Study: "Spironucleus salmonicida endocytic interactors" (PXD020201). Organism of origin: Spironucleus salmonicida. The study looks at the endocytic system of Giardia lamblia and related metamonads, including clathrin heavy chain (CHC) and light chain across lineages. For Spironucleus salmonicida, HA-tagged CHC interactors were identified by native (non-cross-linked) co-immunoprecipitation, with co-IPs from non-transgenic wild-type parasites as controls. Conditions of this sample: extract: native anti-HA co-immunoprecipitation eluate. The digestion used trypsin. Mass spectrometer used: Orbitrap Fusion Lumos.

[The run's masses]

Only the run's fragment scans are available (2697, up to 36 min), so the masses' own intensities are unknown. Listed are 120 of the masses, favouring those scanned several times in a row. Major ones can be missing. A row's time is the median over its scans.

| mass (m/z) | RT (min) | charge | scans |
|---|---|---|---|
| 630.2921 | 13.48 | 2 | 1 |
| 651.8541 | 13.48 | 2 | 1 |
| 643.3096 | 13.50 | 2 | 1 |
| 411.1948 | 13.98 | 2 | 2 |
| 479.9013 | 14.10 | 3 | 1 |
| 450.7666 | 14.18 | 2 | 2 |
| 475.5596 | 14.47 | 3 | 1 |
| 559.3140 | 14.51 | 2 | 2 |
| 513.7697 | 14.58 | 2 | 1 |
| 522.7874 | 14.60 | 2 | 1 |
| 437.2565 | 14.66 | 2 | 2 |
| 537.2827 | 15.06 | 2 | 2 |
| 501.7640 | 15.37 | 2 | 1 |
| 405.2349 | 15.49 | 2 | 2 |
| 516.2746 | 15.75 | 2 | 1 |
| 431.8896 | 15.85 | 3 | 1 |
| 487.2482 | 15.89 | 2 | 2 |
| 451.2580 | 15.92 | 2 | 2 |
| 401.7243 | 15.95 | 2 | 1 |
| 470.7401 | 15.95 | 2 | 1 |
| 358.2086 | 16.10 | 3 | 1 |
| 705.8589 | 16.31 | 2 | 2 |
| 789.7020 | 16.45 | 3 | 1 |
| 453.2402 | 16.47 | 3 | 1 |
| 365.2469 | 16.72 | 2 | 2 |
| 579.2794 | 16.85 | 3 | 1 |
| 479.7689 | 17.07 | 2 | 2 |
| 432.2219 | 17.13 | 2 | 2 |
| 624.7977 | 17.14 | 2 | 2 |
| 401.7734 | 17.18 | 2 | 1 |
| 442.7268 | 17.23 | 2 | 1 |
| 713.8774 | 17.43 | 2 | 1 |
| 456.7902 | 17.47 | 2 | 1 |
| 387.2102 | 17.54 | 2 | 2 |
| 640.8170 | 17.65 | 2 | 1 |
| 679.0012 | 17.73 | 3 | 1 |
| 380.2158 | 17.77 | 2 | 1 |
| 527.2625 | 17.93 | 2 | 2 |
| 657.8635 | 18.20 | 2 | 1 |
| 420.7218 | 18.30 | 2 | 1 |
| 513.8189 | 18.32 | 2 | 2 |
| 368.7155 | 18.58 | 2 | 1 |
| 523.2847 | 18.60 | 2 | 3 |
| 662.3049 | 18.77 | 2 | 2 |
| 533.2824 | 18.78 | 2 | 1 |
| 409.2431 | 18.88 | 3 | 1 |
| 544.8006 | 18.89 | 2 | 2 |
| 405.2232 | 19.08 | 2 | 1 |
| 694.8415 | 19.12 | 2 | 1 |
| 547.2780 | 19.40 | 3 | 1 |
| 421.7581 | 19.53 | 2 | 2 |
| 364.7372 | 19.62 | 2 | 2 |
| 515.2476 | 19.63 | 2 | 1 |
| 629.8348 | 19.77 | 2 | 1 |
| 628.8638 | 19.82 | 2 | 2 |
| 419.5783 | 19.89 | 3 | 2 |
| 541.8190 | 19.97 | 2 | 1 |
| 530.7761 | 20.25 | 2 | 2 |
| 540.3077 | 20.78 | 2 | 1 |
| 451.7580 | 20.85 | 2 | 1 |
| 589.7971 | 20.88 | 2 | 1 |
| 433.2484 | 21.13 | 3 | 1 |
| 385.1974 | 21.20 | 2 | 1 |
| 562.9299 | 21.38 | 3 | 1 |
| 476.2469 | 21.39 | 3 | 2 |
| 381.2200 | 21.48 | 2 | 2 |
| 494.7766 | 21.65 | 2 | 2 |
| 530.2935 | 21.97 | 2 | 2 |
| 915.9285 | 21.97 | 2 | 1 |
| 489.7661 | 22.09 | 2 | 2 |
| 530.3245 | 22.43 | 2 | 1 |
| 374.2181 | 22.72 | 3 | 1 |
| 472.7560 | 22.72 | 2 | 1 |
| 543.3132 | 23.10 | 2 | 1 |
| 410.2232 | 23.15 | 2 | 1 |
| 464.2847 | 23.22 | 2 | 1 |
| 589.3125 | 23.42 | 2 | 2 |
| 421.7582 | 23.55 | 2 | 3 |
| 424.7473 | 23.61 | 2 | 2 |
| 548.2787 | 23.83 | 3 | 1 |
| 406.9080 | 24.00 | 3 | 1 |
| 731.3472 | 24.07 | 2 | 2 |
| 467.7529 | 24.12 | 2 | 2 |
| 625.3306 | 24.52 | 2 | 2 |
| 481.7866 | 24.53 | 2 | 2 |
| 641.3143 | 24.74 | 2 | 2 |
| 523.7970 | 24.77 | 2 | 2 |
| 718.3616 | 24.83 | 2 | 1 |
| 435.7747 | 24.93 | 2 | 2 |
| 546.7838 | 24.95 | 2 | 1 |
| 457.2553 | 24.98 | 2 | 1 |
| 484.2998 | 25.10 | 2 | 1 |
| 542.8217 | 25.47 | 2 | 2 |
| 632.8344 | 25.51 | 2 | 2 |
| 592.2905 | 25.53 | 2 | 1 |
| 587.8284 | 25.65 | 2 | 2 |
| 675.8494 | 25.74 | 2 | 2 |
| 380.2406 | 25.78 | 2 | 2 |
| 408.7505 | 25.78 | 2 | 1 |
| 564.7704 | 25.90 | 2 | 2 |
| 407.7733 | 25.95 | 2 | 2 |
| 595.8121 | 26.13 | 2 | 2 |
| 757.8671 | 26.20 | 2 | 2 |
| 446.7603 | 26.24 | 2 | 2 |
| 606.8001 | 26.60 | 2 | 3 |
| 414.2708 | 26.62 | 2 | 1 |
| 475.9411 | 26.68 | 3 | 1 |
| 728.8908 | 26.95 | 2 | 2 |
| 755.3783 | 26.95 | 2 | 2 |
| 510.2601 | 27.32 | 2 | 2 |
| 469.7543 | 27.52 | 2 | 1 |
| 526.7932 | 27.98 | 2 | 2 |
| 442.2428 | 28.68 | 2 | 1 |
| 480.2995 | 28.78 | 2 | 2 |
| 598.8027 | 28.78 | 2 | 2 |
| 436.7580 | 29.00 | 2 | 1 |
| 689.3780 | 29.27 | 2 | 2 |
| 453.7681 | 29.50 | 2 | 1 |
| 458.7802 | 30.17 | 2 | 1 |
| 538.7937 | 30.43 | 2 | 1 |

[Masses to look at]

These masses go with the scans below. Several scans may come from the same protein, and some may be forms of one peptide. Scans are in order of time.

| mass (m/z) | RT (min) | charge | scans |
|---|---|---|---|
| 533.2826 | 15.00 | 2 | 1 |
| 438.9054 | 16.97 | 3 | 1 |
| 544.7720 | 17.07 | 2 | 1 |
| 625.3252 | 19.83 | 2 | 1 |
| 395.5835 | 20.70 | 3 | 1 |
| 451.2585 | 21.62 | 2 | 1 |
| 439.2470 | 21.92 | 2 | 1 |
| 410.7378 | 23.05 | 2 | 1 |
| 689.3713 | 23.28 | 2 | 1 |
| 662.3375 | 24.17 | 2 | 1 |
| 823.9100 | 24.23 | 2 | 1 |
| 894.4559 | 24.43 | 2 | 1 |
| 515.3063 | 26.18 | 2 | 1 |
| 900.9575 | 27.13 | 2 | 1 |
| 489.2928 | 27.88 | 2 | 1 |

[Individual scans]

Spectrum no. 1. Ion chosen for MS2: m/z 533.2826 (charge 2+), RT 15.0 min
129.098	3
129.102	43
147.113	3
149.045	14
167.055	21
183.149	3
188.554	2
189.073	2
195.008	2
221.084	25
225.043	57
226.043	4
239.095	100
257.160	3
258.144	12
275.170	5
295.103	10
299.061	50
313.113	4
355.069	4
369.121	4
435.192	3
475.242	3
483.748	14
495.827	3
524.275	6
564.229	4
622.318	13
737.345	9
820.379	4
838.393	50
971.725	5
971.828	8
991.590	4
Putative peptide: VKTDFAEQK (confidence 0.99)
Source protein: Uncharacterized protein (SS50377_17353, V6LEU3)
Peak identities:
129.098	3	n/a
129.102	43	y_1-H2O
147.113	3	y_1
149.045	14	n/a
167.055	21	n/a
183.149	3	n/a
188.554	2	n/a
189.073	2	n/a
195.008	2	n/a
221.084	25	n/a
225.043	57	n/a
226.043	4	n/a
239.095	100	n/a
257.160	3	y_2-H2O
258.144	12	y_2-NH3
275.170	5	y_2
295.103	10	n/a
299.061	50	n/a
313.113	4	n/a
355.069	4	n/a
369.121	4	n/a
435.192	3	n/a
475.242	3	n/a
483.748	14	y_8^2
495.827	3	n/a
524.275	6	precursor-H2O^2
564.229	4	n/a
622.318	13	y_5
737.345	9	y_6
820.379	4	y_7-H2O
838.393	50	y_7
971.725	5	n/a
971.828	8	n/a
991.590	4	n/a

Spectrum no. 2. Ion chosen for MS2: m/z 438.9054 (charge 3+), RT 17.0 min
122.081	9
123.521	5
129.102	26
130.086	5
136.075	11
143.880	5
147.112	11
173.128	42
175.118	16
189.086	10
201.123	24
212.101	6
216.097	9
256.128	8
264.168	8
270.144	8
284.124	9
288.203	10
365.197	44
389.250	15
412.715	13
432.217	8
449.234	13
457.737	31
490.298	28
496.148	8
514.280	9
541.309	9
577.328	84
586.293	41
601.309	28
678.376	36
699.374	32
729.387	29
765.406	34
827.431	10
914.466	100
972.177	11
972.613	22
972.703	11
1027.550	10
Putative peptide: ISSISQLHNSTK (confidence 0.99)
Source protein: Uncharacterized protein (SS50377_16802, V6LFW0)
Peak identities:
122.081	9	n/a
123.521	5	n/a
129.102	26	y_1-H2O
130.086	5	y_1-NH3
136.075	11	n/a
143.880	5	n/a
147.112	11	y_1
173.128	42	a_2
175.118	16	n/a
189.086	10	int. ST
201.123	24	b_2
212.101	6	n/a
216.097	9	int. SQ
256.128	8	n/a
264.168	8	n/a
270.144	8	b_3-H2O
284.124	9	n/a
288.203	10	n/a
365.197	44	n/a
389.250	15	n/a
412.715	13	n/a
432.217	8	n/a
449.234	13	y_4
457.737	31	y_8^2
490.298	28	n/a
496.148	8	n/a
514.280	9	y_9^2
541.309	9	n/a
577.328	84	n/a
586.293	41	y_5
601.309	28	y_11^2
678.376	36	n/a
699.374	32	y_6
729.387	29	n/a
765.406	34	n/a
827.431	10	y_7
914.466	100	y_8
972.177	11	n/a
972.613	22	n/a
972.703	11	n/a
1027.550	10	y_9

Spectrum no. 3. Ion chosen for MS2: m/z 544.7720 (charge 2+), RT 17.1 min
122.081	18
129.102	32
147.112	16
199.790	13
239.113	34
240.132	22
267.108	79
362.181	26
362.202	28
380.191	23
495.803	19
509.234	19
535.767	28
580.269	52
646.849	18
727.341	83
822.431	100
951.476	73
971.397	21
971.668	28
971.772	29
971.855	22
Putative peptide: HEIEAFSQK (confidence 0.99)
Source protein: Uncharacterized protein (SS50377_17353, V6LEU3)
Peak identities:
122.081	18	n/a
129.102	32	y_1-H2O
147.112	16	y_1
199.790	13	n/a
239.113	34	a_2
240.132	22	n/a
267.108	79	b_2
362.181	26	b_3-H2O
362.202	28	y_3
380.191	23	b_3
495.803	19	n/a
509.234	19	b_4
535.767	28	precursor-H2O^2
580.269	52	b_5
646.849	18	n/a
727.341	83	b_6
822.431	100	y_7
951.476	73	y_8
971.397	21	n/a
971.668	28	n/a
971.772	29	n/a
971.855	22	n/a

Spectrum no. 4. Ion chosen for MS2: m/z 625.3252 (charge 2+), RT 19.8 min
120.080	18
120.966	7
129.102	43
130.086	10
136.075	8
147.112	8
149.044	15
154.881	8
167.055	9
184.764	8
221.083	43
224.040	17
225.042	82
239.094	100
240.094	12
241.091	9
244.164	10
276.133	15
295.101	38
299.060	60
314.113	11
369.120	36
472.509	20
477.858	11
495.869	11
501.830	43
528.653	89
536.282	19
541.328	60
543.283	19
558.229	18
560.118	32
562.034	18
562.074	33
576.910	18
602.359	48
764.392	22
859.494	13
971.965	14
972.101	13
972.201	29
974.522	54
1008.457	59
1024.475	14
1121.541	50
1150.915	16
Putative peptide: KIDEIDNFQK (confidence 0.90)
Source protein: Uncharacterized protein (SS50377_17353, V6LEU3)
Peak identities:
120.080	18	imm F
120.966	7	n/a
129.102	43	y_1-H2O
130.086	10	y_1-NH3
136.075	8	n/a
147.112	8	y_1
149.044	15	n/a
154.881	8	n/a
167.055	9	n/a
184.764	8	n/a
221.083	43	n/a
224.040	17	n/a
225.042	82	n/a
239.094	100	n/a
240.094	12	n/a
241.091	9	n/a
244.164	10	n/a
276.133	15	n/a
295.101	38	n/a
299.060	60	n/a
314.113	11	n/a
369.120	36	n/a
472.509	20	n/a
477.858	11	n/a
495.869	11	n/a
501.830	43	n/a
528.653	89	n/a
536.282	19	y_4
541.328	60	n/a
543.283	19	n/a
558.229	18	n/a
560.118	32	n/a
562.034	18	n/a
562.074	33	n/a
576.910	18	n/a
602.359	48	n/a
764.392	22	y_6
859.494	13	n/a
971.965	14	n/a
972.101	13	n/a
972.201	29	n/a
974.522	54	n/a
1008.457	59	y_8
1024.475	14	n/a
1121.541	50	y_9
1150.915	16	n/a

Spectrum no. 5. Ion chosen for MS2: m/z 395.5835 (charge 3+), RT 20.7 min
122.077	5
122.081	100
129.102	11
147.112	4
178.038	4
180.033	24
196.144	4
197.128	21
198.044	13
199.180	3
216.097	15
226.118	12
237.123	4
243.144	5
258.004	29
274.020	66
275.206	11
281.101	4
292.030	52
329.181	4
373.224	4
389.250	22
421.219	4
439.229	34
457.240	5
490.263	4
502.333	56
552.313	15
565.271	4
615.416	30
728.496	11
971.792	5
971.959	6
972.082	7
Putative peptide: QLSQIIINKK (confidence 0.99)
Source protein: Uncharacterized protein (SS50377_16802, V6LFW0)
Peak identities:
122.077	5	n/a
122.081	100	n/a
129.102	11	y_1-H2O
147.112	4	y_1
178.038	4	n/a
180.033	24	n/a
196.144	4	n/a
197.128	21	n/a
198.044	13	n/a
199.180	3	n/a
216.097	15	n/a
226.118	12	n/a
237.123	4	n/a
243.144	5	n/a
258.004	29	n/a
274.020	66	n/a
275.206	11	y_2
281.101	4	n/a
292.030	52	n/a
329.181	4	b_3
373.224	4	n/a
389.250	22	y_3
421.219	4	n/a
439.229	34	b_4-H2O
457.240	5	b_4
490.263	4	n/a
502.333	56	y_4
552.313	15	b_5-H2O
565.271	4	n/a
615.416	30	y_5
728.496	11	y_6
971.792	5	n/a
971.959	6	n/a
972.082	7	n/a

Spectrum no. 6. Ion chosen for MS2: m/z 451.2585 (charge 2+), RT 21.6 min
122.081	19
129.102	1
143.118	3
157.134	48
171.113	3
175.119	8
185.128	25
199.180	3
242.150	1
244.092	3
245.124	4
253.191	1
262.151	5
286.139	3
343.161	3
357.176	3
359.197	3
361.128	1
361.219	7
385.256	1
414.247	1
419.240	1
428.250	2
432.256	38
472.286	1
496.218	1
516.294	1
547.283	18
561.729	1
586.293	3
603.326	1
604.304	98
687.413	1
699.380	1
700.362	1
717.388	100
Putative peptide: ALLGDAVSR (confidence 0.99)
Source protein: Uncharacterized protein (SS50377_17353, V6LEU3)
Peak identities:
122.081	19	n/a
129.102	1	n/a
143.118	3	int. LG-CO
157.134	48	a_2
171.113	3	int. LG
175.119	8	y_1
185.128	25	b_2
199.180	3	n/a
242.150	1	n/a
244.092	3	int. GDA
245.124	4	y_2-NH3
253.191	1	n/a
262.151	5	y_2
286.139	3	int. LGD
343.161	3	int. GDAV
357.176	3	int. LGDA
359.197	3	y_7^2
361.128	1	n/a
361.219	7	y_3
385.256	1	n/a
414.247	1	y_4-H2O
419.240	1	n/a
428.250	2	n/a
432.256	38	y_4
472.286	1	n/a
496.218	1	n/a
516.294	1	n/a
547.283	18	y_5
561.729	1	n/a
586.293	3	y_6-H2O
603.326	1	n/a
604.304	98	y_6
687.413	1	n/a
699.380	1	y_7-H2O
700.362	1	y_7-NH3
717.388	100	y_7

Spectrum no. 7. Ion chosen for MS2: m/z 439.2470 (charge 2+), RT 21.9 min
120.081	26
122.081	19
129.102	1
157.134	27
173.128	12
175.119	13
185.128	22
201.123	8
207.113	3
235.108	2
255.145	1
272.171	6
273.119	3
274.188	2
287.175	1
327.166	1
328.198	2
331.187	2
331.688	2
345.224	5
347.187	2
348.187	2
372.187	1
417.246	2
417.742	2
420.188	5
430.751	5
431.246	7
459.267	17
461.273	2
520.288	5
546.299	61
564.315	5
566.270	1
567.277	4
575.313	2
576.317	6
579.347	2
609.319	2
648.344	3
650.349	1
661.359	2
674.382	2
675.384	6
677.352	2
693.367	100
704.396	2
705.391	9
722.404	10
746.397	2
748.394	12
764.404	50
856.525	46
Putative peptide: LAFSNAVR (confidence 0.99)
Source protein: Uncharacterized protein (SS50377_17353, V6LEU3)
Peak identities:
120.081	26	imm F
122.081	19	n/a
129.102	1	n/a
157.134	27	a_2
173.128	12	n/a
175.119	13	y_1
185.128	22	b_2
201.123	8	n/a
207.113	3	int. FS-CO
235.108	2	int. FS
255.145	1	n/a
272.171	6	n/a
273.119	3	int. SNA
274.188	2	y_2
287.175	1	n/a
327.166	1	n/a
328.198	2	y_3-NH3
331.187	2	n/a
331.688	2	n/a
345.224	5	y_3
347.187	2	y_6^2
348.187	2	n/a
372.187	1	int. SNAV
417.246	2	n/a
417.742	2	n/a
420.188	5	int. AFSN
430.751	5	n/a
431.246	7	n/a
459.267	17	y_4
461.273	2	n/a
520.288	5	n/a
546.299	61	y_5
564.315	5	n/a
566.270	1	n/a
567.277	4	n/a
575.313	2	n/a
576.317	6	n/a
579.347	2	n/a
609.319	2	n/a
648.344	3	n/a
650.349	1	n/a
661.359	2	n/a
674.382	2	n/a
675.384	6	n/a
677.352	2	n/a
693.367	100	y_6
704.396	2	n/a
705.391	9	n/a
722.404	10	n/a
746.397	2	y_7-H2O
748.394	12	n/a
764.404	50	y_7
856.525	46	n/a

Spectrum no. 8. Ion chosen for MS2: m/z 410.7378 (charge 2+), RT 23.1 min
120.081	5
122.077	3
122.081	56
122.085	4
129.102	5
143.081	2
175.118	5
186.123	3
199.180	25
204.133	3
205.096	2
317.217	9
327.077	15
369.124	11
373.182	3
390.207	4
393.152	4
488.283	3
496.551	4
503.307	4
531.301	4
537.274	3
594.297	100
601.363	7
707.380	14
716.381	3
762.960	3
Putative peptide: LIGFSQR (confidence 0.99)
Source protein: Uncharacterized protein (SS50377_16802, V6LFW0)
Peak identities:
120.081	5	imm F
122.077	3	n/a
122.081	56	n/a
122.085	4	n/a
129.102	5	n/a
143.081	2	n/a
175.118	5	y_1
186.123	3	n/a
199.180	25	a_2
204.133	3	n/a
205.096	2	int. GF
317.217	9	n/a
327.077	15	n/a
369.124	11	n/a
373.182	3	y_3-NH3
390.207	4	y_3
393.152	4	n/a
488.283	3	n/a
496.551	4	n/a
503.307	4	n/a
531.301	4	n/a
537.274	3	y_4
594.297	100	y_5
601.363	7	n/a
707.380	14	y_6
716.381	3	n/a
762.960	3	n/a

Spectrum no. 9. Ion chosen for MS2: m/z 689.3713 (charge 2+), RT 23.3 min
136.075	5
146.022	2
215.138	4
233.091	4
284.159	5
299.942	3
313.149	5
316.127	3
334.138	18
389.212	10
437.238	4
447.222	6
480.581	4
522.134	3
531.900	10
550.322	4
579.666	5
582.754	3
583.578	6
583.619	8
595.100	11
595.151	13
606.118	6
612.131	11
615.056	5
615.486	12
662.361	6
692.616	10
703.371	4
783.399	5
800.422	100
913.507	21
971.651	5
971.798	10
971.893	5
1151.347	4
Putative peptide: YSTLLPSQVNQK (confidence 0.90)
Source protein: Uncharacterized protein (SS50377_13747, V6LNG3)
Peak identities:
136.075	5	imm Y
146.022	2	n/a
215.138	4	int. TL
233.091	4	b_2-H2O
284.159	5	n/a
299.942	3	n/a
313.149	5	int. PSQ
316.127	3	n/a
334.138	18	b_3-H2O
389.212	10	y_3
437.238	4	n/a
447.222	6	b_4-H2O
480.581	4	n/a
522.134	3	n/a
531.900	10	n/a
550.322	4	n/a
579.666	5	n/a
582.754	3	n/a
583.578	6	n/a
583.619	8	n/a
595.100	11	n/a
595.151	13	n/a
606.118	6	n/a
612.131	11	n/a
615.056	5	n/a
615.486	12	n/a
662.361	6	n/a
692.616	10	n/a
703.371	4	y_6
783.399	5	y_7-NH3
800.422	100	y_7
913.507	21	y_8
971.651	5	n/a
971.798	10	n/a
971.893	5	n/a
1151.347	4	n/a

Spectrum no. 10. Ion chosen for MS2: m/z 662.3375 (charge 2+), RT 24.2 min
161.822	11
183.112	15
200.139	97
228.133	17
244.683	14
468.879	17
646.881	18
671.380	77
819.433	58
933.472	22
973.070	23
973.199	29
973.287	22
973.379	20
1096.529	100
Putative peptide: NIYNGPVSQFGK (confidence 0.90)
Source protein: Uncharacterized protein (SS50377_16802, V6LFW0)
Peak identities:
161.822	11	n/a
183.112	15	n/a
200.139	97	a_2
228.133	17	b_2
244.683	14	n/a
468.879	17	n/a
646.881	18	n/a
671.380	77	n/a
819.433	58	y_8
933.472	22	y_9
973.070	23	n/a
973.199	29	n/a
973.287	22	n/a
973.379	20	n/a
1096.529	100	y_10

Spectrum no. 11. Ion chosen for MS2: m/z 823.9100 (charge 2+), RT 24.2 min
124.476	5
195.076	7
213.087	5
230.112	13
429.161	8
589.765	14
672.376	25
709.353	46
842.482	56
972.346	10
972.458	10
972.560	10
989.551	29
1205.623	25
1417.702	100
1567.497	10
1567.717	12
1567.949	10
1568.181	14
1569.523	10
Putative peptide: TQPDSEFGIQQQLR (confidence 0.90)
Source protein: Uncharacterized protein (SS50377_16802, V6LFW0)
Peak identities:
124.476	5	n/a
195.076	7	n/a
213.087	5	b_2-NH3
230.112	13	b_2
429.161	8	int. PDSE
589.765	14	n/a
672.376	25	y_5
709.353	46	y_12^2
842.482	56	y_7
972.346	10	n/a
972.458	10	n/a
972.560	10	n/a
989.551	29	y_8
1205.623	25	y_10
1417.702	100	y_12
1567.497	10	n/a
1567.717	12	n/a
1567.949	10	n/a
1568.181	14	n/a
1569.523	10	n/a

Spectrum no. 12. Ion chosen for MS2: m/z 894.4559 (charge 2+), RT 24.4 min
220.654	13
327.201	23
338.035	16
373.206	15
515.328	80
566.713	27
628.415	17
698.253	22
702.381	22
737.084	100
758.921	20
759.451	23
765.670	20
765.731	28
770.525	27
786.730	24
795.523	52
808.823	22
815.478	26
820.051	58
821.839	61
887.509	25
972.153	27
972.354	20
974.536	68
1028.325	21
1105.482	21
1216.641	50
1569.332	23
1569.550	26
Putative peptide: ISQNENQSQMIQVIR (confidence 0.90)
Source protein: Uncharacterized protein (SS50377_16802, V6LFW0)
Peak identities:
220.654	13	n/a
327.201	23	n/a
338.035	16	n/a
373.206	15	n/a
515.328	80	y_4
566.713	27	n/a
628.415	17	y_5
698.253	22	n/a
702.381	22	n/a
737.084	100	n/a
758.921	20	n/a
759.451	23	y_6
765.670	20	n/a
765.731	28	n/a
770.525	27	n/a
786.730	24	n/a
795.523	52	n/a
808.823	22	n/a
815.478	26	n/a
820.051	58	n/a
821.839	61	n/a
887.509	25	y_7
972.153	27	n/a
972.354	20	n/a
974.536	68	y_8
1028.325	21	n/a
1105.482	21	n/a
1216.641	50	y_10
1569.332	23	n/a
1569.550	26	n/a

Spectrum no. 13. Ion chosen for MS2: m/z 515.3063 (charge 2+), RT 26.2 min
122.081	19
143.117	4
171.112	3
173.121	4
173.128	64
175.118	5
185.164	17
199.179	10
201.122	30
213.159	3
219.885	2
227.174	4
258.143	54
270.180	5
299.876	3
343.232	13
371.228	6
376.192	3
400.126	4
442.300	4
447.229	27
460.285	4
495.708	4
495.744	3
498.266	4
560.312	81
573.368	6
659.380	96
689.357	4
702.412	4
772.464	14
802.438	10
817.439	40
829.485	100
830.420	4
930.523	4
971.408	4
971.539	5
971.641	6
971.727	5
Putative peptide: SLGLVLANSR (confidence 0.99)
Source protein: Uncharacterized protein (SS50377_16802, V6LFW0)
Peak identities:
122.081	19	n/a
143.117	4	int. LG-CO
171.112	3	int. LG
173.121	4	n/a
173.128	64	a_2
175.118	5	y_1
185.164	17	int. LV-CO
199.179	10	n/a
201.122	30	b_2
213.159	3	int. LV
219.885	2	n/a
227.174	4	n/a
258.143	54	b_3
270.180	5	int. GLV
299.876	3	n/a
343.232	13	a_4
371.228	6	b_4
376.192	3	y_3
400.126	4	n/a
442.300	4	n/a
447.229	27	y_4
460.285	4	n/a
495.708	4	n/a
495.744	3	n/a
498.266	4	n/a
560.312	81	y_5
573.368	6	n/a
659.380	96	y_6
689.357	4	n/a
702.412	4	n/a
772.464	14	y_7
802.438	10	n/a
817.439	40	n/a
829.485	100	y_8
830.420	4	n/a
930.523	4	n/a
971.408	4	n/a
971.539	5	n/a
971.641	6	n/a
971.727	5	n/a

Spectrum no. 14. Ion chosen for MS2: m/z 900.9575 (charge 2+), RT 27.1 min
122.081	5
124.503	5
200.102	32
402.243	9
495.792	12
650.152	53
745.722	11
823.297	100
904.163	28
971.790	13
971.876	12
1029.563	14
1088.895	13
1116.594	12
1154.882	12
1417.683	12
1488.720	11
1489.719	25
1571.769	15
Putative peptide: AQIADDASNSELLAAVGR (confidence 0.90)
Source protein: Uncharacterized protein (SS50377_17353, V6LEU3)
Peak identities:
122.081	5	n/a
124.503	5	n/a
200.102	32	b_2
402.243	9	y_4
495.792	12	n/a
650.152	53	n/a
745.722	11	n/a
823.297	100	n/a
904.163	28	n/a
971.790	13	n/a
971.876	12	n/a
1029.563	14	y_10
1088.895	13	n/a
1116.594	12	y_11
1154.882	12	n/a
1417.683	12	y_14
1488.720	11	y_15
1489.719	25	n/a
1571.769	15	n/a

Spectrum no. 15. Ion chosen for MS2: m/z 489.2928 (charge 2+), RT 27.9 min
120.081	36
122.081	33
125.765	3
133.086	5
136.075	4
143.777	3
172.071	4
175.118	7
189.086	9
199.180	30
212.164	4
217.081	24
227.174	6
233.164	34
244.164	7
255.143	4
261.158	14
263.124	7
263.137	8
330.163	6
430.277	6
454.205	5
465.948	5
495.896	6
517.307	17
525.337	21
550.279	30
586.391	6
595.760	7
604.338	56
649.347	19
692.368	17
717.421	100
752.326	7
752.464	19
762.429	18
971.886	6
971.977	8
Putative peptide: LFLSGATLR (confidence 0.85)
Source protein: Uncharacterized protein (SS50377_17353, V6LEU3)
Peak identities:
120.081	36	imm F
122.081	33	n/a
125.765	3	n/a
133.086	5	n/a
136.075	4	n/a
143.777	3	n/a
172.071	4	n/a
175.118	7	y_1
189.086	9	n/a
199.180	30	n/a
212.164	4	n/a
217.081	24	n/a
227.174	6	n/a
233.164	34	a_2
244.164	7	n/a
255.143	4	n/a
261.158	14	b_2
263.124	7	n/a
263.137	8	n/a
330.163	6	n/a
430.277	6	n/a
454.205	5	n/a
465.948	5	n/a
495.896	6	n/a
517.307	17	y_5
525.337	21	n/a
550.279	30	n/a
586.391	6	n/a
595.760	7	n/a
604.338	56	y_6
649.347	19	n/a
692.368	17	n/a
717.421	100	y_7
752.326	7	n/a
752.464	19	n/a
762.429	18	n/a
971.886	6	n/a
971.977	8	n/a

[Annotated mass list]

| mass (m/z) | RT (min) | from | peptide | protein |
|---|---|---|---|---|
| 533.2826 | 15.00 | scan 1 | VKTDFAEQK | Uncharacterized protein (V6LEU3) |
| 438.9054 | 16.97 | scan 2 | ISSISQLHNSTK | Uncharacterized protein (V6LFW0) |
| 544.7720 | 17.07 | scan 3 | HEIEAFSQK | Uncharacterized protein (V6LEU3) |
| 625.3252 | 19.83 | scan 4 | KIDEIDNFQK | Uncharacterized protein (V6LEU3) |
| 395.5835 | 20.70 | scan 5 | QLSQIIINKK | Uncharacterized protein (V6LFW0) |
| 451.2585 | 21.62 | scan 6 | ALLGDAVSR | Uncharacterized protein (V6LEU3) |
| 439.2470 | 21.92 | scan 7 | LAFSNAVR | Uncharacterized protein (V6LEU3) |
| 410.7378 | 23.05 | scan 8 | LIGFSQR | Uncharacterized protein (V6LFW0) |
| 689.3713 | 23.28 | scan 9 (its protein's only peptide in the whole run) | YSTLLPSQVNQK | Uncharacterized protein (V6LNG3) (rests on one peptide) |
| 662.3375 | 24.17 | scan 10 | NIYNGPVSQFGK | Uncharacterized protein (V6LFW0) |
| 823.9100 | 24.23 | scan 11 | TQPDSEFGIQQQLR | Uncharacterized protein (V6LFW0) |
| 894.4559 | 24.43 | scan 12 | ISQNENQSQMIQVIR | Uncharacterized protein (V6LFW0) |
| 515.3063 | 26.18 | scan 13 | SLGLVLANSR | Uncharacterized protein (V6LFW0) |
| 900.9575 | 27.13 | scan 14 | AQIADDASNSELLAAVGR | Uncharacterized protein (V6LEU3) |
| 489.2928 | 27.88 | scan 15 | LFLSGATLR | Uncharacterized protein (V6LEU3) |

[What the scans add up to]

- Scans 1, 3, 4, 6, 7, 14 and 15: 7 peptides of Uncharacterized protein (SS50377_17353, V6LEU3). These scans cover residues 250-257, 324-332, 365-382, 477-485, 530-538, 580-588 and 768-777 of its 1186 residues.
- Scans 2, 5, 8, 10, 11, 12 and 13: 7 peptides of Uncharacterized protein (SS50377_16802, V6LFW0). These scans cover residues 161-170, 560-574, 623-636, 691-724 and 1038-1044 of its 1412 residues.